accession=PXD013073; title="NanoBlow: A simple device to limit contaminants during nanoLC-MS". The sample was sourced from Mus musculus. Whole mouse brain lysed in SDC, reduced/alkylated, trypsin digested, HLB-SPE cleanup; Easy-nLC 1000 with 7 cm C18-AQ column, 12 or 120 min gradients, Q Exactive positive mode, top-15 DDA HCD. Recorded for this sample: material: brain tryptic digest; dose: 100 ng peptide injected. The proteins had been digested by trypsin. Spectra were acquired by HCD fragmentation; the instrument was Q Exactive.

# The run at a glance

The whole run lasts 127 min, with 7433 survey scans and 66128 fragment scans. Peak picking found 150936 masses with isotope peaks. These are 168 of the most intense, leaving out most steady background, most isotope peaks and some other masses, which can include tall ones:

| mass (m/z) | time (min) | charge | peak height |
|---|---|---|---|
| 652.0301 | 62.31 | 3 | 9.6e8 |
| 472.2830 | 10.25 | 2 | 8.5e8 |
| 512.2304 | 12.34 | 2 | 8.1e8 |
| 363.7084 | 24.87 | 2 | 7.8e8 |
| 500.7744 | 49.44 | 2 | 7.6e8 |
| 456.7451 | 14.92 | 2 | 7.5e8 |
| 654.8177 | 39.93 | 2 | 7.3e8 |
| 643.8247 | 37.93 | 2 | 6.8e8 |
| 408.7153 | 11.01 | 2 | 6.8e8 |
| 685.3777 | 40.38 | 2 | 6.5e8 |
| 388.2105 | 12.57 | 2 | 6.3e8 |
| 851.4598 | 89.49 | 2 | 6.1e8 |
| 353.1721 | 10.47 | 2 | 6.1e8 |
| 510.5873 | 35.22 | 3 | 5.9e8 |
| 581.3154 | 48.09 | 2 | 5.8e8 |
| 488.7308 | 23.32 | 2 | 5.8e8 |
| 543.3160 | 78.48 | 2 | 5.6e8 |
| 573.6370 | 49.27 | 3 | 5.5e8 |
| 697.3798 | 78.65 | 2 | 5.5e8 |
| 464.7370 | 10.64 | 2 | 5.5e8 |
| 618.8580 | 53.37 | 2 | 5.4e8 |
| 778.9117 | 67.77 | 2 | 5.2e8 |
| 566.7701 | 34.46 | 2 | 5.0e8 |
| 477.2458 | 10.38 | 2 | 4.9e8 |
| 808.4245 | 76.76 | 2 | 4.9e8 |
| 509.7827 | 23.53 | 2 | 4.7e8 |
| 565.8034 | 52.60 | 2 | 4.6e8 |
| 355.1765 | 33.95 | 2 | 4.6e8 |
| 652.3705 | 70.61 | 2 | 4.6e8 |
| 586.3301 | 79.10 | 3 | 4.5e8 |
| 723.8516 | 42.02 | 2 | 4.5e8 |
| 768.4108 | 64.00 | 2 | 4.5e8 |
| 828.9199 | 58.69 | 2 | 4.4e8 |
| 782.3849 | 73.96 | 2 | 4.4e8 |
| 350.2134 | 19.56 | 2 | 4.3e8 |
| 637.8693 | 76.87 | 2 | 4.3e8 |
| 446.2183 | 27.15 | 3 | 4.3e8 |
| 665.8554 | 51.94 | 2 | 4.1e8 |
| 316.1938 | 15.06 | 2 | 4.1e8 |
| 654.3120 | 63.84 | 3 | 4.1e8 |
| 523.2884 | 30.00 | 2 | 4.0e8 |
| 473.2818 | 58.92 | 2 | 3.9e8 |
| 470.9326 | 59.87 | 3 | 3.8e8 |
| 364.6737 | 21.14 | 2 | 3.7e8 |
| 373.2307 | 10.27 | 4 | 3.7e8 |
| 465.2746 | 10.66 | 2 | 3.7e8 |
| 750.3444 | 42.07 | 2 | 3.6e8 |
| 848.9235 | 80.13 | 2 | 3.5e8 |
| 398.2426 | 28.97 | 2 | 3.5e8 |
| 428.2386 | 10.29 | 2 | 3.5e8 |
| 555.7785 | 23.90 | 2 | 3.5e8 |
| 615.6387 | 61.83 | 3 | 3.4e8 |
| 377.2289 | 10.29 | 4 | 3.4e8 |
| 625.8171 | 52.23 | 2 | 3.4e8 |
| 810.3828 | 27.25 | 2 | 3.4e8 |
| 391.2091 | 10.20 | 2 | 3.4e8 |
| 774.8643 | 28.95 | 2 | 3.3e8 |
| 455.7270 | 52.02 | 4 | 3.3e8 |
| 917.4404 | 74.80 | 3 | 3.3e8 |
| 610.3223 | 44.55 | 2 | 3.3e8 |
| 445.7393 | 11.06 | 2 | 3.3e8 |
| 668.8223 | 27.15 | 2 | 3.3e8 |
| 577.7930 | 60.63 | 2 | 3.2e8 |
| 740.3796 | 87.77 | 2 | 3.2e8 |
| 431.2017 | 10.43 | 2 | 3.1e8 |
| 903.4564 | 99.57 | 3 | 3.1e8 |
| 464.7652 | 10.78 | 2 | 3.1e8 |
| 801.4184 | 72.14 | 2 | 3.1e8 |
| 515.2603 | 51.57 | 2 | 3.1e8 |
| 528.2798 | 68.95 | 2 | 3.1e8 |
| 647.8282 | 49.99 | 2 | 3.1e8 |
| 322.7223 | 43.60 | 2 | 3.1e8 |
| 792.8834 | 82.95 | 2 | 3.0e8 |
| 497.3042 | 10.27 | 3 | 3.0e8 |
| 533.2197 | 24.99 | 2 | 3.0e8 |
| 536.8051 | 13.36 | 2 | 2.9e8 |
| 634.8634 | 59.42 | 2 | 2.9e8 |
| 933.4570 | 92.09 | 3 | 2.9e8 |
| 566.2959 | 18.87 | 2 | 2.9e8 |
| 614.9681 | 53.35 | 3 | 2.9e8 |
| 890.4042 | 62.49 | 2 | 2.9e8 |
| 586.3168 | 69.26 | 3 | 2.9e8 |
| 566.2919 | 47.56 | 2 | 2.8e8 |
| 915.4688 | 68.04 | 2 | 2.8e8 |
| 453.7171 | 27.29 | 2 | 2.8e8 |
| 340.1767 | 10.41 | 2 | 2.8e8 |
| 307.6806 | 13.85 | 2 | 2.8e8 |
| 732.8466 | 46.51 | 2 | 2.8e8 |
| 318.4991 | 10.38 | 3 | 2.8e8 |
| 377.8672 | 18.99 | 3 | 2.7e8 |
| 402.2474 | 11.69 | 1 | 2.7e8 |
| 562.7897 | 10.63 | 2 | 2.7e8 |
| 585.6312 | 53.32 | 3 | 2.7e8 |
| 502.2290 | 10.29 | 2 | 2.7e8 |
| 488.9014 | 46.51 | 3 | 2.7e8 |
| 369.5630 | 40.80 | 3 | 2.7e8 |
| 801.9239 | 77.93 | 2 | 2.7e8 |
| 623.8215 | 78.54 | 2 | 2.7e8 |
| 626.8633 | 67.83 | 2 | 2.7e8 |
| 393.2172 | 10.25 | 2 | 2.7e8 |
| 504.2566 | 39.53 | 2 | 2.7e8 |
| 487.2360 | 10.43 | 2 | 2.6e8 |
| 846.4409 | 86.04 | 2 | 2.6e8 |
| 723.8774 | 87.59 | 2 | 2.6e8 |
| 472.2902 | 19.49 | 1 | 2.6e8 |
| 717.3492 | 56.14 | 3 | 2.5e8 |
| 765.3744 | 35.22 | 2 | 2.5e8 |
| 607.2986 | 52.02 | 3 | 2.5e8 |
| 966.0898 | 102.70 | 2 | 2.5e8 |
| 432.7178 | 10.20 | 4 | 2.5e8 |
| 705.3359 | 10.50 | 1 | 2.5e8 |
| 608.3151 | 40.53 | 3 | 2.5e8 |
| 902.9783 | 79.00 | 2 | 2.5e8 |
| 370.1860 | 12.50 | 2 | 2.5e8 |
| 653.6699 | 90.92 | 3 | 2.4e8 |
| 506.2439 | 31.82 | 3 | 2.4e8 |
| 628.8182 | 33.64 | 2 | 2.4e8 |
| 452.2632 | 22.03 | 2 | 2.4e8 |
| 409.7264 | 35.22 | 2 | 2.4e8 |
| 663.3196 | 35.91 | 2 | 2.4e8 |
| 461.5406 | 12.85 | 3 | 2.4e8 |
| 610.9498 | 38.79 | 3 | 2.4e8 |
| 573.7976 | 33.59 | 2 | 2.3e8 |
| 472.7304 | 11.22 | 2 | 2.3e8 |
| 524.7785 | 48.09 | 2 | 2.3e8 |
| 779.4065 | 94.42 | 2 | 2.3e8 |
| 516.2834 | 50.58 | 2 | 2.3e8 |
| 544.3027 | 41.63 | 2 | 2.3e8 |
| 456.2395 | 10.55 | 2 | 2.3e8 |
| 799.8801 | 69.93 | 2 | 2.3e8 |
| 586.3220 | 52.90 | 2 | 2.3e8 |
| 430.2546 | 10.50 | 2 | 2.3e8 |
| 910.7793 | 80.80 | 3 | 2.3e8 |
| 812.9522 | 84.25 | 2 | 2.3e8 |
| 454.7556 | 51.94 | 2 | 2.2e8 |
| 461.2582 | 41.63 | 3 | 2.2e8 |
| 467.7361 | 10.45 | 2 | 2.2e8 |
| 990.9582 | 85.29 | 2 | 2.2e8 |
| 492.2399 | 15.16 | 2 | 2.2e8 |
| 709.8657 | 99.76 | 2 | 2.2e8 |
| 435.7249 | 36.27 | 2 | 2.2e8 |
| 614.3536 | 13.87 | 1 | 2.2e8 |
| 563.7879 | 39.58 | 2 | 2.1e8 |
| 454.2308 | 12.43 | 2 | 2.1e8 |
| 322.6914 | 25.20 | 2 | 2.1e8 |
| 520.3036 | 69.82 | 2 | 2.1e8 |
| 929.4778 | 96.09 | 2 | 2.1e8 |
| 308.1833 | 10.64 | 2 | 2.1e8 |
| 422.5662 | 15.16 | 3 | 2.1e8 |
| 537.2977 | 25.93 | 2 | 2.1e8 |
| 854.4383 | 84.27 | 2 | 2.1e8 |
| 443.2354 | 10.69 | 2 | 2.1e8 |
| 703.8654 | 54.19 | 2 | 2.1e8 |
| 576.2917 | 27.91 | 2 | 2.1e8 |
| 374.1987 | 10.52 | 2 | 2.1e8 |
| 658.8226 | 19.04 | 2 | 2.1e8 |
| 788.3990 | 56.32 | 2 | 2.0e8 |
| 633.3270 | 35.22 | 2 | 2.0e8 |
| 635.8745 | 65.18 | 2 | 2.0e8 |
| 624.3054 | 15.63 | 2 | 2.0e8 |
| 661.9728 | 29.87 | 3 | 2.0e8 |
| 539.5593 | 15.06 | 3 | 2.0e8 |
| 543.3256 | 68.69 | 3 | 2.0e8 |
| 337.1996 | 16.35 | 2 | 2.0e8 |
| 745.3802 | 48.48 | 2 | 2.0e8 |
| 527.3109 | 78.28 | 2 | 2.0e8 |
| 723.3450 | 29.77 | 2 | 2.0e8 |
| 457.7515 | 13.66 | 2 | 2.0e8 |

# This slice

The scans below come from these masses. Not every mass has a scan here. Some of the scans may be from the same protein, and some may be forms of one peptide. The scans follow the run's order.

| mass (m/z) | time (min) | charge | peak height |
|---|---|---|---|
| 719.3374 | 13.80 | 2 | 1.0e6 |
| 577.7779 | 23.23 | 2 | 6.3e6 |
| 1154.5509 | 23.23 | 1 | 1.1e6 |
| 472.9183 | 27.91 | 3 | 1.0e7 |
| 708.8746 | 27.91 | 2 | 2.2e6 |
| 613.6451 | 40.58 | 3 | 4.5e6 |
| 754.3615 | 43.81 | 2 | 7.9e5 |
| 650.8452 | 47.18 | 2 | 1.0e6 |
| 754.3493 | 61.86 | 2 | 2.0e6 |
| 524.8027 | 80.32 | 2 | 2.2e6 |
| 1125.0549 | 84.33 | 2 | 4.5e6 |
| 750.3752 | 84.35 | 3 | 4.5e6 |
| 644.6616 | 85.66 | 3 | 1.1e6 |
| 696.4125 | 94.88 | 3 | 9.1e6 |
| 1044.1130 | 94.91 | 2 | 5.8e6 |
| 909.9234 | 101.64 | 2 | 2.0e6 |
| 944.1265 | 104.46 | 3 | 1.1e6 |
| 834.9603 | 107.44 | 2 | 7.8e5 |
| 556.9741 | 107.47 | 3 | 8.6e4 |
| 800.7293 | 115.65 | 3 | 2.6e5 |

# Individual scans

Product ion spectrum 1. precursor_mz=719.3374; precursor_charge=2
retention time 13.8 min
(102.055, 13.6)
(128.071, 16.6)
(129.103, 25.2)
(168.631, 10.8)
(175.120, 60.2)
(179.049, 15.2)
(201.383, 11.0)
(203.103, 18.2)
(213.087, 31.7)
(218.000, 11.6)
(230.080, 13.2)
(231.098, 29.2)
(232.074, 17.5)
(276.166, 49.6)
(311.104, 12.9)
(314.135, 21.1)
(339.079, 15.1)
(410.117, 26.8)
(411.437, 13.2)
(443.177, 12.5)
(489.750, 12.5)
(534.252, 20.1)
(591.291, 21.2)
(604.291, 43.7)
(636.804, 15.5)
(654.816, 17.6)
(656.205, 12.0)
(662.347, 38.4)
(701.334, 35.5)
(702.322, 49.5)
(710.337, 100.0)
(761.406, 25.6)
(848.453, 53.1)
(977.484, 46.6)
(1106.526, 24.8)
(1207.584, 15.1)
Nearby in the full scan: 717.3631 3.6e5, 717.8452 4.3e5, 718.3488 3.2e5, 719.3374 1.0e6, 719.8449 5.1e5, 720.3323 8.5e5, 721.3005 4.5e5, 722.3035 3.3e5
Peptide: ETTEESVKETER
How sure: 99%
Peak assignments:
- 175.120: y1
- 534.252: y4
- 662.347: y5
- 761.406: y6
- 848.453: y7
- 977.484: y8
- 1106.526: y9
- 1207.584: y10
- 604.291: y10^2
- 654.816: y11^2
- 231.098: b2
- 213.087: b2-H2O
- 314.135: b3-H2O
- 443.177: b4-H2O
- 102.055: a1
- 203.103: a2
- 710.337: precursor-H2O^2

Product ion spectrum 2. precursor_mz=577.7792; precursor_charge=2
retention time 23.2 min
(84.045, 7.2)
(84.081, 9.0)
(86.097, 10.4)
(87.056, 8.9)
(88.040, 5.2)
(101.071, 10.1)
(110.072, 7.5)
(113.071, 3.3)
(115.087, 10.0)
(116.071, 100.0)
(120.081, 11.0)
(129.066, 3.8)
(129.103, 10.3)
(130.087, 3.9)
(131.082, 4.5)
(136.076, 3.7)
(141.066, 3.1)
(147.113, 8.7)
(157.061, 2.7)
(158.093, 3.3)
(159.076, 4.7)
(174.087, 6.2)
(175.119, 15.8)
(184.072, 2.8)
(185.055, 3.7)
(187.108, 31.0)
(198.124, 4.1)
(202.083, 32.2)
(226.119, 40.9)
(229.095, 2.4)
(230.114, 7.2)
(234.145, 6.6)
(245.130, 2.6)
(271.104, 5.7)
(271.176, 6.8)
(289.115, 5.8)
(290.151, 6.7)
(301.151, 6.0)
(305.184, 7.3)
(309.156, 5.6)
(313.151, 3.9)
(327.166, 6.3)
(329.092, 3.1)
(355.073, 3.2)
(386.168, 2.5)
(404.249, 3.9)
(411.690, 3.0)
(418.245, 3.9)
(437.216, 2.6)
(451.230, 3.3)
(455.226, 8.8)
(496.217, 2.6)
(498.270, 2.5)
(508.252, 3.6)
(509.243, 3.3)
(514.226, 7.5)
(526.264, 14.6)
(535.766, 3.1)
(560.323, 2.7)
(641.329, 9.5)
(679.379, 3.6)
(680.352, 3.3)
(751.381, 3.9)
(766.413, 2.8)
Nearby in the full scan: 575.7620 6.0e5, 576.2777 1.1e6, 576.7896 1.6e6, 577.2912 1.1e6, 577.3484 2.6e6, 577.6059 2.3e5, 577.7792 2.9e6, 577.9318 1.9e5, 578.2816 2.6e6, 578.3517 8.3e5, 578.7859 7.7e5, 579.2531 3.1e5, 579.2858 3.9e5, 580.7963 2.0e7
Peptide: NSSPQPQTQAP
How sure: 99%
Peak assignments:
- 116.071: y1
- 187.108: y2
- 641.329: y6
- 202.083: b2
- 289.115: b3
- 386.168: b4
- 514.226: b5
- 526.264: y5-H2O
- 751.381: y7-H2O
- 184.072: b2-H2O
- 185.055: b2-NH3
- 271.104: b3-H2O
- 496.217: b5-H2O
- 87.056: a1
- 174.087: a2
- 198.124: PQ-CO internal
- 226.119: PQ internal
- 230.114: QT internal
- 301.151: TQA internal
- 309.156: PQT-H2O internal
- 313.151: SPQ internal
- 327.166: PQT internal
- 451.230: PQPQ internal
- 455.226: QPQT internal
- 84.045: immonium Q-NH3
- 101.071: immonium Q

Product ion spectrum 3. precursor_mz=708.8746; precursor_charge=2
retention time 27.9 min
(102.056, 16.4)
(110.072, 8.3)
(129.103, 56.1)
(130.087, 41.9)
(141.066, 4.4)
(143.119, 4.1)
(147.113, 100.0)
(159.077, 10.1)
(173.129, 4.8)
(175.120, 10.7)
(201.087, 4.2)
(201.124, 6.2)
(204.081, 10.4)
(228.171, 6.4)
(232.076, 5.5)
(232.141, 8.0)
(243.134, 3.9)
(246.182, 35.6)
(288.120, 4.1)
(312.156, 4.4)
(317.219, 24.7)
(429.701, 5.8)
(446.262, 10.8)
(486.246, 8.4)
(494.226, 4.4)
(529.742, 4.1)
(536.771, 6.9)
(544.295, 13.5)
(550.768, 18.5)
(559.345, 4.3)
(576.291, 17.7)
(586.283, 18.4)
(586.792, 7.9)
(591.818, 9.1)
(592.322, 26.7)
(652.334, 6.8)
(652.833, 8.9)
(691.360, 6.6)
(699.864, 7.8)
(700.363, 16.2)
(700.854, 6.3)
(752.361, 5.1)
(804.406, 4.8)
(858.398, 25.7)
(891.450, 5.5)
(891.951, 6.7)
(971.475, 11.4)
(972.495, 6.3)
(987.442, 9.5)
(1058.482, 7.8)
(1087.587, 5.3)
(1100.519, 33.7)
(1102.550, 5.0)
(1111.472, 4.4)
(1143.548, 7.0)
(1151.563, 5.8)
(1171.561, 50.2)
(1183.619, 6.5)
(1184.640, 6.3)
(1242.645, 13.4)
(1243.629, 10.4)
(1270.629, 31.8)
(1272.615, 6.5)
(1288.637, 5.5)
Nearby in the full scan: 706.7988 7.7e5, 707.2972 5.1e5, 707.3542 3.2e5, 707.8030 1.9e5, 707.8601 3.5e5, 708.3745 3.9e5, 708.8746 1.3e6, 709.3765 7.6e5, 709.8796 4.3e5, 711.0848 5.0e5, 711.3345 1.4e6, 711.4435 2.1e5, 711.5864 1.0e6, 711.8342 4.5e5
Peptide: ISENREEIEAVK
How sure: 99%
Peak assignments:
- 147.113: y1
- 246.182: y2
- 317.219: y3
- 446.262: y4
- 559.345: y5
- 1087.587: y9
- 544.295: y9^2
- 652.334: y11^2
- 201.124: b2
- 858.398: b7
- 429.701: b7^2
- 971.475: b8
- 486.246: b8^2
- 1100.519: b9
- 550.768: b9^2
- 1171.561: b10
- 586.283: b10^2
- 1270.629: b11
- 129.103: y1-H2O
- 130.087: y1-NH3
- 228.171: y2-H2O
- 312.156: b3-H2O
- 173.129: a2
- 699.864: precursor-H2O^2
- 700.363: precursor-NH3^2
- 201.087: EA internal
- 243.134: EI internal
- 102.056: immonium E
- 652.833: y11^2 isotope

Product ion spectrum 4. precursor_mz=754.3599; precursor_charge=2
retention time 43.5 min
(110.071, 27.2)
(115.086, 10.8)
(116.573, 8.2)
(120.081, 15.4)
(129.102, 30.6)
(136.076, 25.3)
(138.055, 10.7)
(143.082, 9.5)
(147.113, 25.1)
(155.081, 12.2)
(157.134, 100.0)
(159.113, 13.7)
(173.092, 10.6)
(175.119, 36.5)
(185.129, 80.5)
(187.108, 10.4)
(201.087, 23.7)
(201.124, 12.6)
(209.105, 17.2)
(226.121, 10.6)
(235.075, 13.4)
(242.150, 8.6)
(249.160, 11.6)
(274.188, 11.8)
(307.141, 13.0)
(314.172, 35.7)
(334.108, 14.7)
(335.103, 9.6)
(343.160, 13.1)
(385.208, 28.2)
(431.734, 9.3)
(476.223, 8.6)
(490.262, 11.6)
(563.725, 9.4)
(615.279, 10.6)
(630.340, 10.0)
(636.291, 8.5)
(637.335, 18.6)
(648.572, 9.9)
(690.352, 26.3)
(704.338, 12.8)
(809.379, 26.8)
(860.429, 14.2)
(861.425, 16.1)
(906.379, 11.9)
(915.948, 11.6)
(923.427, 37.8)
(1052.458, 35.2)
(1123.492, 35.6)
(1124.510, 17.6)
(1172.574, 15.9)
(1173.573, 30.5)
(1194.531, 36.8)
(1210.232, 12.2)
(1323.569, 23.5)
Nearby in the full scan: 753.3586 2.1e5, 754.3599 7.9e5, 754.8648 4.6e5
Peptide: AIEAAENGDFSEVR
How sure: 99%
Peak assignments:
- 175.119: y1
- 274.188: y2
- 490.262: y4
- 637.335: y5
- 809.379: y7
- 923.427: y8
- 1052.458: y9
- 1123.492: y10
- 1194.531: y11
- 1323.569: y12
- 185.129: b2
- 314.172: b3
- 385.208: b4
- 906.379: y8-NH3
- 157.134: a2
- 115.086: AA-CO internal
- 143.082: AA internal
- 173.092: EA-CO internal
- 201.087: EA internal
- 120.081: immonium F

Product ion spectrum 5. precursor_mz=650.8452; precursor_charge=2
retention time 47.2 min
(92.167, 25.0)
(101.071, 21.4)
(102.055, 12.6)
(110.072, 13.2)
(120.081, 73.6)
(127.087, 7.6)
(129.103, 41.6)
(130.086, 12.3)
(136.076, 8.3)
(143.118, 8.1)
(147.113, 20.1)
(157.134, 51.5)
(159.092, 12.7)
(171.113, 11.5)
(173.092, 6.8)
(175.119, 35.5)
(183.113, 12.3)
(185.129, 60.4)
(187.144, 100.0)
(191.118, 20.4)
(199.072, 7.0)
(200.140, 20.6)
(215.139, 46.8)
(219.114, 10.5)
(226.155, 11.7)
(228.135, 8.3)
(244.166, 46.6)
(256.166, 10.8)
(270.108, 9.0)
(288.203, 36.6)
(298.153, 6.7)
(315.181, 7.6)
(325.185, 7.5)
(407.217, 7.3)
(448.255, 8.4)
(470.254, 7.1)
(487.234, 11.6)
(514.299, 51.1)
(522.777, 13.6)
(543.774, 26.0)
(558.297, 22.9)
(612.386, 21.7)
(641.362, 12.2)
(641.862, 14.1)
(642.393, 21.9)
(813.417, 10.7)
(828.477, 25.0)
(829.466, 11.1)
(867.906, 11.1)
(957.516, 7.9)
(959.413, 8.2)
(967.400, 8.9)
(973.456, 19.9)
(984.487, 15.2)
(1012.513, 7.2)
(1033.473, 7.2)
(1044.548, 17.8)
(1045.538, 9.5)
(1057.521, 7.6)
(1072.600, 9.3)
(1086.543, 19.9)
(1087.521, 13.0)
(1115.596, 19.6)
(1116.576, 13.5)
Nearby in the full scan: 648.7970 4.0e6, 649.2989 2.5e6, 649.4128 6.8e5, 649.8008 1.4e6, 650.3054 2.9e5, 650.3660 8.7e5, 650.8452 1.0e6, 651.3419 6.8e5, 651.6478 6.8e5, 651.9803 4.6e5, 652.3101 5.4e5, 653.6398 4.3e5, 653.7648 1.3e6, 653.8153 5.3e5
Peptide: TIIC[+57.0215]HVEGFPK
How sure: 99%
Peak assignments:
- 147.113: y1
- 244.166: y2
- 448.255: y4
- 407.217: y7^2
- 973.456: y8
- 487.234: y8^2
- 1086.543: y9
- 543.774: y9^2
- 215.139: b2
- 1057.521: b9
- 129.103: y1-H2O
- 130.086: y1-NH3
- 226.155: y2-H2O
- 187.144: a2
- 102.055: immonium E
- 110.072: immonium H
- 120.081: immonium F

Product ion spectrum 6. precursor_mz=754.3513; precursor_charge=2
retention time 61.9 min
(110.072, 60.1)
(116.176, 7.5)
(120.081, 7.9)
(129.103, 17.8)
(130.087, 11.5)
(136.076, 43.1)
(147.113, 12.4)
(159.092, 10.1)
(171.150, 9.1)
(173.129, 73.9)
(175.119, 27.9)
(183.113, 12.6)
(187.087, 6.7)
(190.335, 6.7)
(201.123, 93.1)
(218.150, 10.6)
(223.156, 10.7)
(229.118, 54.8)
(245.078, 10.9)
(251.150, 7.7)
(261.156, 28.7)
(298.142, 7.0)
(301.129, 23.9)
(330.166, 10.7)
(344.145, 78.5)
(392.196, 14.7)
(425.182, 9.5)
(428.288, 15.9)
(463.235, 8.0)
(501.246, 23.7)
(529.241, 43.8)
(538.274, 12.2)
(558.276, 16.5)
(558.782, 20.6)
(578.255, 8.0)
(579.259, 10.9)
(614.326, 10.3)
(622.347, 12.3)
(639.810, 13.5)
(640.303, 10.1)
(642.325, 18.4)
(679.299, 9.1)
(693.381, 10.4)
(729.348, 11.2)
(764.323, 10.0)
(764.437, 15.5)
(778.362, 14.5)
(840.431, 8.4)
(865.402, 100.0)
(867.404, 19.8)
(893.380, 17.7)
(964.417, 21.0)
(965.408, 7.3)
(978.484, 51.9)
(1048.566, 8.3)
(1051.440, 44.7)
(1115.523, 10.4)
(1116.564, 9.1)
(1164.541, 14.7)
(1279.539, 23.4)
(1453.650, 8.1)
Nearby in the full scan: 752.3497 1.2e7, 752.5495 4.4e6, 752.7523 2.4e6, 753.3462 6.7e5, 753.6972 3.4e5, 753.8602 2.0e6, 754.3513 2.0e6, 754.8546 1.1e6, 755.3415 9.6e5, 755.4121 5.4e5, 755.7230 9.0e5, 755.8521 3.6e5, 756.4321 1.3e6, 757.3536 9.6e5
Peptide: VEDLSAEWDAMGGK
How sure: 99%
Peak assignments:
- 147.113: y1
- 261.156: y3
- 392.196: y4
- 463.235: y5
- 578.255: y6
- 893.380: y8
- 964.417: y9
- 1051.440: y10
- 1164.541: y11
- 229.118: b2
- 344.145: b3
- 129.103: y1-H2O
- 130.087: y1-NH3
- 201.123: a2
- 159.092: immonium W

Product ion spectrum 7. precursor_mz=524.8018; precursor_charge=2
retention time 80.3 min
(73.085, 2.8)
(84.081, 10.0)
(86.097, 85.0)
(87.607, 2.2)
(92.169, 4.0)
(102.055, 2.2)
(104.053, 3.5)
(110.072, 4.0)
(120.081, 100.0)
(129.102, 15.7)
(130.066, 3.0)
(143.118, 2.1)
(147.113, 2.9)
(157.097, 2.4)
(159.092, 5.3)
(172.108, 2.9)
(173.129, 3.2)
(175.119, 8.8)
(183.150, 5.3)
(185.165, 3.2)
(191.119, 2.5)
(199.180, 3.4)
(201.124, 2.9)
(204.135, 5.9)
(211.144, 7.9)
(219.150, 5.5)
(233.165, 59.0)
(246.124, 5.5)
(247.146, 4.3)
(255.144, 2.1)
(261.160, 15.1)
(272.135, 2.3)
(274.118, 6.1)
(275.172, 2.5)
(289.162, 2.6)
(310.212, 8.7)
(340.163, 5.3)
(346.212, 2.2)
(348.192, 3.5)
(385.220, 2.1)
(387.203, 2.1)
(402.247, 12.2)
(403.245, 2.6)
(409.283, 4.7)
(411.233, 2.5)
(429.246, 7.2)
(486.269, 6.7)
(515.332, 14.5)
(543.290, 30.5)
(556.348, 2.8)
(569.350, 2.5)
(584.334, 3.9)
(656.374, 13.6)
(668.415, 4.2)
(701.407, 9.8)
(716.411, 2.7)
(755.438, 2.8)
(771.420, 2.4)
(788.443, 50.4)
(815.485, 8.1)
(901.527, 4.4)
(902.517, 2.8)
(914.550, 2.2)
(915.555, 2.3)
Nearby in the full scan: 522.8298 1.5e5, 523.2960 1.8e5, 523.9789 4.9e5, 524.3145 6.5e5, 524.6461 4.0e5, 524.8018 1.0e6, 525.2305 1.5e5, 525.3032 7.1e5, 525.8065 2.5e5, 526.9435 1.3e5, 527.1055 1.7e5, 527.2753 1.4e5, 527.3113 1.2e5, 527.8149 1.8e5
Peptide: FLSWILNR
How sure: 99%
Peak assignments:
- 175.119: y1
- 289.162: y2
- 402.247: y3
- 515.332: y4
- 701.407: y5
- 788.443: y6
- 901.527: y7
- 261.160: b2
- 348.192: b3
- 272.135: y2-NH3
- 385.220: y3-NH3
- 771.420: y6-NH3
- 233.165: a2
- 173.129: LS-CO internal
- 201.124: LS internal
- 246.124: SW-CO internal
- 274.118: SW internal
- 387.203: LSW internal
- 86.097: immonium L/I
- 120.081: immonium F
- 159.092: immonium W
Probably mixed in: MKPLVVFVLGGPGAGK/3 at m/z 523.98, with y1 147.113, y2 204.135, y3 275.172, y5 429.246, y6 486.269, y7 543.290, b5 569.350, y8 656.374, b6 668.415, y9 755.438, b7 815.485, y10 902.517, b8 914.550

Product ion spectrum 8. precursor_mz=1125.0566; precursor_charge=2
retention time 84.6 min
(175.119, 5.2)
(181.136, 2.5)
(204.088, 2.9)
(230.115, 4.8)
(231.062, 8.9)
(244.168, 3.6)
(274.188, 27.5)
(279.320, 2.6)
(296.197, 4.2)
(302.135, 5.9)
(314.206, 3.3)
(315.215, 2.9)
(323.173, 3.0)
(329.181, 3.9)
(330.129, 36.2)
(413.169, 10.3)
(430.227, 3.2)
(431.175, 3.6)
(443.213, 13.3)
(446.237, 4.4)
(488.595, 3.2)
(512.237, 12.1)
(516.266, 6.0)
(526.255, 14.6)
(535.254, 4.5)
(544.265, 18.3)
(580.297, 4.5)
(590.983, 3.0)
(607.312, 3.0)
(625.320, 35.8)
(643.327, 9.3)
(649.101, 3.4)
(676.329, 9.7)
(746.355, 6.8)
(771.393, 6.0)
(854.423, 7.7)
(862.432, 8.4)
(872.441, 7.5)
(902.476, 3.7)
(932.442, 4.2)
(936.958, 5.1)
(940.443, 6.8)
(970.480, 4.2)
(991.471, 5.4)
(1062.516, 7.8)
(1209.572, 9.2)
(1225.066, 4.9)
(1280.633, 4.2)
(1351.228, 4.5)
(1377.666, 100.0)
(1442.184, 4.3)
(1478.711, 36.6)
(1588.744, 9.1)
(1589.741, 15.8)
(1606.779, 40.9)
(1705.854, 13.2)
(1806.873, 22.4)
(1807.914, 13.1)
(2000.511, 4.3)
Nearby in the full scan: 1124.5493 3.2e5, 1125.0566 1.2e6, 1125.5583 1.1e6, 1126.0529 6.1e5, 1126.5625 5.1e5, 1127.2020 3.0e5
Peptide: N[+0.9840]DVITVQTPAFAESVTEGDVR
How sure: 98%
Peak assignments:
- 175.119: y1
- 274.188: y2
- 446.237: y4
- 676.329: y6
- 862.432: y8
- 991.471: y9
- 1062.516: y10
- 1209.572: y11
- 1280.633: y12
- 1377.666: y13
- 1478.711: y14
- 1606.779: y15
- 1705.854: y16
- 1806.873: y17
- 231.062: b2
- 330.129: b3
- 443.213: b4
- 544.265: b5
- 643.327: b6
- 771.393: b7
- 872.441: b8
- 1588.744: y15-H2O
- 1589.741: y15-NH3
- 526.255: b5-H2O
- 625.320: b6-H2O
- 854.423: b8-H2O
- 302.135: a3
- 516.266: a5
- 230.115: QT internal
- 296.197: VIT-H2O internal
- 314.206: VIT internal
- 329.181: TVQ internal

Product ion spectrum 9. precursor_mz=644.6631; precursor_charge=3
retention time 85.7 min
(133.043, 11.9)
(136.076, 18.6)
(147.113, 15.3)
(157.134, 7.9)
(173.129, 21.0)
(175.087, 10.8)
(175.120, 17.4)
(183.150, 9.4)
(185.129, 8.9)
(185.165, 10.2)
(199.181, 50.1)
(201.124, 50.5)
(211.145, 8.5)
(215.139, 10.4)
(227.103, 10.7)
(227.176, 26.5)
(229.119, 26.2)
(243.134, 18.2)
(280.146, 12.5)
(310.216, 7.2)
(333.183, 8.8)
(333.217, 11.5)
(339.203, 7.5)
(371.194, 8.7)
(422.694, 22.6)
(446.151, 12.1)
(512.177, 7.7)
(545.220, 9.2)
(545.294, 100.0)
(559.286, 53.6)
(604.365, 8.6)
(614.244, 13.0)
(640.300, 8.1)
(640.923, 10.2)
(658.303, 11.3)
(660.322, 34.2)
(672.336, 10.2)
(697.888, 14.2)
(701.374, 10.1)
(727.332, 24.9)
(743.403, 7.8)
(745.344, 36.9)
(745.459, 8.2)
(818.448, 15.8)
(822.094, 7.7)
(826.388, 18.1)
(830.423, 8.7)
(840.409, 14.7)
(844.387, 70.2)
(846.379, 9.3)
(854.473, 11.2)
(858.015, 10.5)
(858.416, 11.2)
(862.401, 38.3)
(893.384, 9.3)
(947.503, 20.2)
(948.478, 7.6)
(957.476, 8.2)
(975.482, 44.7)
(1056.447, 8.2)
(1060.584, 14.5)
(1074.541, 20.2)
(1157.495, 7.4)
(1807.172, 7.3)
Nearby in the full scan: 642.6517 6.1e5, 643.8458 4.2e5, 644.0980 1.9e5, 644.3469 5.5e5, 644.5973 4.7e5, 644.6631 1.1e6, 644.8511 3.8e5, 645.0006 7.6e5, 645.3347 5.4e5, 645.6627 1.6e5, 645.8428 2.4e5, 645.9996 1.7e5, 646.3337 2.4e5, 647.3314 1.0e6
Peptide: ISVGSDADLVIW[+15.9949]DPDSVK
How sure: 90%
Peak assignments:
- 147.113: y1
- 333.217: y3
- 545.294: y5
- 660.322: y6
- 862.401: y7
- 975.482: y8
- 1074.541: y9
- 201.124: b2
- 745.344: b8
- 858.416: b9
- 957.476: b10
- 844.387: y7-H2O
- 422.694: y7-H2O^2
- 339.203: b4-H2O
- 727.332: b8-H2O
- 840.409: b9-H2O
- 173.129: a2
- 830.423: a9
- 229.119: DL internal

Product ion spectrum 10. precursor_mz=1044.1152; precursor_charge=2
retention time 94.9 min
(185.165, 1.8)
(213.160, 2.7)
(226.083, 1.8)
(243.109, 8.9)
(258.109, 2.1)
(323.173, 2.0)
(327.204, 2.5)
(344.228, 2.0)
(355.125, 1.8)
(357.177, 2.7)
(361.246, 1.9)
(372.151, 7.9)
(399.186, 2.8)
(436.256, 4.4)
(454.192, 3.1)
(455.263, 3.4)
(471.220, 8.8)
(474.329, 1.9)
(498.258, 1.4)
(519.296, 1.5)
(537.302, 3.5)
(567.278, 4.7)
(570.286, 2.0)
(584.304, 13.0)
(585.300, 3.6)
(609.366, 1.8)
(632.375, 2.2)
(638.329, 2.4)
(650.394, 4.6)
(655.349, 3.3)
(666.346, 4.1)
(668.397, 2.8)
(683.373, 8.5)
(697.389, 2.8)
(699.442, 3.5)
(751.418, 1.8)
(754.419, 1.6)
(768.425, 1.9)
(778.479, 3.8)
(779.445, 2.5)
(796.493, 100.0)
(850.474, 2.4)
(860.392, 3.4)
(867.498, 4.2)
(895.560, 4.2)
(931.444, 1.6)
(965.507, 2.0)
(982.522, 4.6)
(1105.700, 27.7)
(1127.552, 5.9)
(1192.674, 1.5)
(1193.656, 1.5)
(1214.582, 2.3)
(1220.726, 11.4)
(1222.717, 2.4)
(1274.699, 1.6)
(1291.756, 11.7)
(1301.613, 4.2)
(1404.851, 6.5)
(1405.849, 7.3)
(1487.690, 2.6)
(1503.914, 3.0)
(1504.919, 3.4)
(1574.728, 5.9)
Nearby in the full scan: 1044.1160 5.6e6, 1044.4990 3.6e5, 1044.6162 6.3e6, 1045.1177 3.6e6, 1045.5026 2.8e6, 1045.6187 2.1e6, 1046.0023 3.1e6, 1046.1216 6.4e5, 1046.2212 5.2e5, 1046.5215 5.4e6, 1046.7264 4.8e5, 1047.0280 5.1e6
Peptide: LVNQEVLADPLVPPQLTIK
How sure: 99%
Peak assignments:
- 361.246: y3
- 474.329: y4
- 699.442: y6
- 796.493: y7
- 895.560: y8
- 1105.700: y10
- 1220.726: y11
- 1291.756: y12
- 1404.851: y13
- 1503.914: y14
- 213.160: b2
- 327.204: b3
- 455.263: b4
- 584.304: b5
- 683.373: b6
- 867.498: b8
- 982.522: b9
- 778.479: y7-H2O
- 567.278: b5-NH3
- 666.346: b6-NH3
- 850.474: b8-NH3
- 1274.699: b12-NH3
- 185.165: a2
- 243.109: NQ internal
- 258.109: QE internal
- 323.173: PPQ internal
- 357.177: QEV internal
- 372.151: NQE internal
- 436.256: PPQL internal
- 471.220: VNQE internal
- 537.302: PPQLT internal
- 632.375: PLVPPQ internal
- 1405.849: y13 isotope
- 1504.919: y14 isotope

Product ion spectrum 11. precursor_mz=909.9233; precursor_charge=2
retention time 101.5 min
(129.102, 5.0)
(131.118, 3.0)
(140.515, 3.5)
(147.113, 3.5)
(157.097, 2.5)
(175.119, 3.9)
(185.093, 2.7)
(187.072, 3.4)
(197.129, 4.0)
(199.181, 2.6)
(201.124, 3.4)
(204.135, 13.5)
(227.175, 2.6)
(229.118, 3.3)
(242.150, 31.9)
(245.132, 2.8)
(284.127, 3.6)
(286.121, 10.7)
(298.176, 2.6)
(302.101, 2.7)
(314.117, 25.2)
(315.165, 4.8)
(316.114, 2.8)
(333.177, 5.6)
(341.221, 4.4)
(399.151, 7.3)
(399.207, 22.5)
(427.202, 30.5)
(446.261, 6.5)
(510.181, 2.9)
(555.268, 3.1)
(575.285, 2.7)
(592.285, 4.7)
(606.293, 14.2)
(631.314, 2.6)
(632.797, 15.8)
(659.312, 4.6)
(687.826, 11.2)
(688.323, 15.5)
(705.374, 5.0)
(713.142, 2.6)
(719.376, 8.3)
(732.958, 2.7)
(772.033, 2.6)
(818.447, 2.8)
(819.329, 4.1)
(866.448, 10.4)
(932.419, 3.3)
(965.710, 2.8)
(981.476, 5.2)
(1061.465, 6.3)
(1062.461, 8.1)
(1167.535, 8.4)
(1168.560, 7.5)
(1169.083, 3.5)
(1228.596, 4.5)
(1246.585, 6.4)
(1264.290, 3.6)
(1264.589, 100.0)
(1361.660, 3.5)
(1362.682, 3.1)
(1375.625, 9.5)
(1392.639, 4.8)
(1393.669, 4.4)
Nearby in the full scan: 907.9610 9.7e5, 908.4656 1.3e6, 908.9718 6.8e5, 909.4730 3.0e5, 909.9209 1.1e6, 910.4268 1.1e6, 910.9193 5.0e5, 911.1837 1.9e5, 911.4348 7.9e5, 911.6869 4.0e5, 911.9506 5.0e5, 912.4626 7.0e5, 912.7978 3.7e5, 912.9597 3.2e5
Peptide: C[+39.9949]GIIQPGEDFLC[+57.0215]LEGK
How sure: 70%
Peak assignments:
- 147.113: y1
- 204.135: y2
- 333.177: y3
- 446.261: y4
- 606.293: y5
- 719.376: y6
- 866.448: y7
- 981.476: y8
- 1167.535: y10
- 1264.589: y11
- 632.797: y11^2
- 1392.639: y12
- 314.117: b3
- 427.202: b4
- 129.102: y1-H2O
- 315.165: y3-H2O
- 1246.585: y11-H2O
- 1375.625: y12-NH3
- 687.826: y12-H2O^2
- 286.121: a3
- 399.207: a4
- 187.072: GE internal
- 199.181: II-CO internal
- 227.175: II internal
- 242.150: IQ internal
- 284.127: PGE internal
- 302.101: GED internal
- 399.151: PGED internal
- 688.323: y12-H2O^2 isotope

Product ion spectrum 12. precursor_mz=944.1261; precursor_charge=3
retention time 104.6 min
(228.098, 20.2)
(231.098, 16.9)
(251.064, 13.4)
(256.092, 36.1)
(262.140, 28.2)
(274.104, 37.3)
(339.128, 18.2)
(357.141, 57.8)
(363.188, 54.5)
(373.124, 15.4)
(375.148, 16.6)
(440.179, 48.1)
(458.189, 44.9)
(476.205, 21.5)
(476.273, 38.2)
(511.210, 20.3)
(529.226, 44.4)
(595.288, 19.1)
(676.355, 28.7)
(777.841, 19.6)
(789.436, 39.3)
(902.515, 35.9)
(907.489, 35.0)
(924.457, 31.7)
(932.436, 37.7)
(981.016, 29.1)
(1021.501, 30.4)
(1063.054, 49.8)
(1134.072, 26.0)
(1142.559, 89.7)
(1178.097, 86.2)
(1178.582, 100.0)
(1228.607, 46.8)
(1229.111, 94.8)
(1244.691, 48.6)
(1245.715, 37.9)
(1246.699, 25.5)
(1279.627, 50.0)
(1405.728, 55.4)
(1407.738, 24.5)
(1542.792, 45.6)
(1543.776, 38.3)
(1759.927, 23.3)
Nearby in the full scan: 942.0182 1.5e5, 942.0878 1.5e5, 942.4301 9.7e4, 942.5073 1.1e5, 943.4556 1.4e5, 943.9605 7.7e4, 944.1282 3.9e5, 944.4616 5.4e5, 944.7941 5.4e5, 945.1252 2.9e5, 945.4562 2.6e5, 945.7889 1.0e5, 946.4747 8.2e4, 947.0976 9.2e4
Peptide: N[+0.9840]GTTTAC[+57.0215]YFGTIHTDSSLILAEITDK
How sure: 98%
Peak assignments:
- 262.140: y2
- 363.188: y3
- 476.273: y4
- 676.355: y6
- 789.436: y7
- 902.515: y8
- 1405.728: y13
- 1542.792: y14
- 907.489: y17^2
- 981.016: y18^2
- 1142.559: y20^2
- 1178.097: y21^2
- 1228.607: y22^2
- 274.104: b3
- 375.148: b4
- 476.205: b5
- 256.092: b3-H2O
- 357.141: b4-H2O
- 458.189: b5-H2O
- 529.226: b6-H2O
- 1229.111: y22^2 isotope

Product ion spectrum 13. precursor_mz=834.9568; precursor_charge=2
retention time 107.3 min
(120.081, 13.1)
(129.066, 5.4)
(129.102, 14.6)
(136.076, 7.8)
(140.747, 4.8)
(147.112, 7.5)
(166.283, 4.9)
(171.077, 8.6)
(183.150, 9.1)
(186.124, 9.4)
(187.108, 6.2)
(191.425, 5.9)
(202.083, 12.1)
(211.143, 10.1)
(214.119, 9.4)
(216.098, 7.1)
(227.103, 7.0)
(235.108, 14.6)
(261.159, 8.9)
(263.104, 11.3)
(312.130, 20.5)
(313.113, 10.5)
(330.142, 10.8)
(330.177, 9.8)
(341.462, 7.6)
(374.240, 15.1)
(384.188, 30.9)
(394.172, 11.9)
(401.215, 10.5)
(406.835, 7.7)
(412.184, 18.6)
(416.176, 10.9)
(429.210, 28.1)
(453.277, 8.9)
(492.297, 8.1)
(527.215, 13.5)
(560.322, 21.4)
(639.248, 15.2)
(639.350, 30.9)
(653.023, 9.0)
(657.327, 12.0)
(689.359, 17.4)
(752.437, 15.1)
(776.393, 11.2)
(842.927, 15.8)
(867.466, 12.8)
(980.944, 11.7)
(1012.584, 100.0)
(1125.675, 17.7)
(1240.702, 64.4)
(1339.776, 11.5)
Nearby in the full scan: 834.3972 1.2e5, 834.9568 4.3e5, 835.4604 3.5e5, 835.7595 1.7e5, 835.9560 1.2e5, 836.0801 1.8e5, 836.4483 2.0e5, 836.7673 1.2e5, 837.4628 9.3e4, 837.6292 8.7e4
Peptide: AGSNVDLPLLEWLNK
How sure: 99%
Peak assignments:
- 147.112: y1
- 261.159: y2
- 374.240: y3
- 560.322: y4
- 689.359: y5
- 1012.584: y8
- 1125.675: y9
- 1240.702: y10
- 1339.776: y11
- 129.066: b2
- 216.098: b3
- 330.142: b4
- 429.210: b5
- 657.327: b7
- 867.466: b9
- 129.102: y1-H2O
- 312.130: b4-H2O
- 313.113: b4-NH3
- 412.184: b5-NH3
- 527.215: b6-NH3
- 401.215: a5
- 183.150: LP-CO internal
- 186.124: NV-CO internal
- 202.083: SN internal
- 211.143: LP internal
- 214.119: NV internal
- 416.176: SNVD internal
- 639.350: PLLEW internal
- 752.437: PLLEWL internal

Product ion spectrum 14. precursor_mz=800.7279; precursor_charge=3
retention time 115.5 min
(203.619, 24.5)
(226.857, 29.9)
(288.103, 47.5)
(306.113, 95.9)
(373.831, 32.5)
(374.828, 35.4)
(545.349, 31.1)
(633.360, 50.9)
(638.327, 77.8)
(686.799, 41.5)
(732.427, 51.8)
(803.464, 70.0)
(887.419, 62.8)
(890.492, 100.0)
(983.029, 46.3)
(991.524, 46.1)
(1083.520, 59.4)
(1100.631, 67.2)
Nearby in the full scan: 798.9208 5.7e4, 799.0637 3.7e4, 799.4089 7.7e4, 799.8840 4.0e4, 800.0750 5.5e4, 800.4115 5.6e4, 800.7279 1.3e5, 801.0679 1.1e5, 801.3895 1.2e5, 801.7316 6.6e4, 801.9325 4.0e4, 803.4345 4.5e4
Peptide: SSMMPGFFSDVNPLSAVSSVVNK
How sure: 90%
Peak assignments:
- 633.360: y6
- 732.427: y7
- 803.464: y8
- 890.492: y9
- 1100.631: y11
- 306.113: b3
- 288.103: b3-H2O

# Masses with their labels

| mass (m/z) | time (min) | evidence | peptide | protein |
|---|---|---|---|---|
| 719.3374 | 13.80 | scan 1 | ETTEESVKETER | Gda |
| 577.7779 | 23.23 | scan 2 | NSSPQPQTQAP | Pcp2 |
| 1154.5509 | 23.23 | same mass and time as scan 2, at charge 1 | NSSPQPQTQAP | Pcp2 |
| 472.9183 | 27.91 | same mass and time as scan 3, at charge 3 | ISENREEIEAVK | Gda |
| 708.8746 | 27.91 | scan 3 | ISENREEIEAVK | Gda |
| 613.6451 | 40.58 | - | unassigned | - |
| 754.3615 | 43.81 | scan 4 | AIEAAENGDFSEVR | Selenoo |
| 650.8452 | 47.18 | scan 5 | TIIC[+57.0215]HVEGFPK | Alcam |
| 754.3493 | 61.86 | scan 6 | VEDLSAEWDAMGGK | Fsd1 |
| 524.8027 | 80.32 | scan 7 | FLSWILNR | Nars1 |
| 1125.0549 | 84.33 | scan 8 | N[+0.9840]DVITVQTPAFAESVTEGDVR | Dlst |
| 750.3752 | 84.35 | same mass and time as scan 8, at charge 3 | N[+0.9840]DVITVQTPAFAESVTEGDVR | Dlst |
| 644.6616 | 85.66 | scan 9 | ISVGSDADLVIW[+15.9949]DPDSVK | Dpysl2 |
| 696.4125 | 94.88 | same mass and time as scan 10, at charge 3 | LVNQEVLADPLVPPQLTIK | Ndufs1 |
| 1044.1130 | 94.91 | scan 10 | LVNQEVLADPLVPPQLTIK | Ndufs1 |
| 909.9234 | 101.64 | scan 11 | C[+39.9949]GIIQPGEDFLC[+57.0215]LEGK (uncertain) | Atp2b3, if the peptide is right |
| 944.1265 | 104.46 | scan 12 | N[+0.9840]GTTTAC[+57.0215]YFGTIHTDSSLILAEITDK | Gda |
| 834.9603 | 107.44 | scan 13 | AGSNVDLPLLEWLNK | Gda |
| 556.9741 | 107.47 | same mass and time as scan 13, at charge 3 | AGSNVDLPLLEWLNK | Gda |
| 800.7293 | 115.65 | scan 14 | SSMMPGFFSDVNPLSAVSSVVNK | Pclo |

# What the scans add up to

- Scans 1, 3, 12 and 13: 4 peptides of Guanine deaminase (Gda, Q9R111). These scans cover residues 91-105, 134-159, 182-193 and 241-252 of its 454 residues.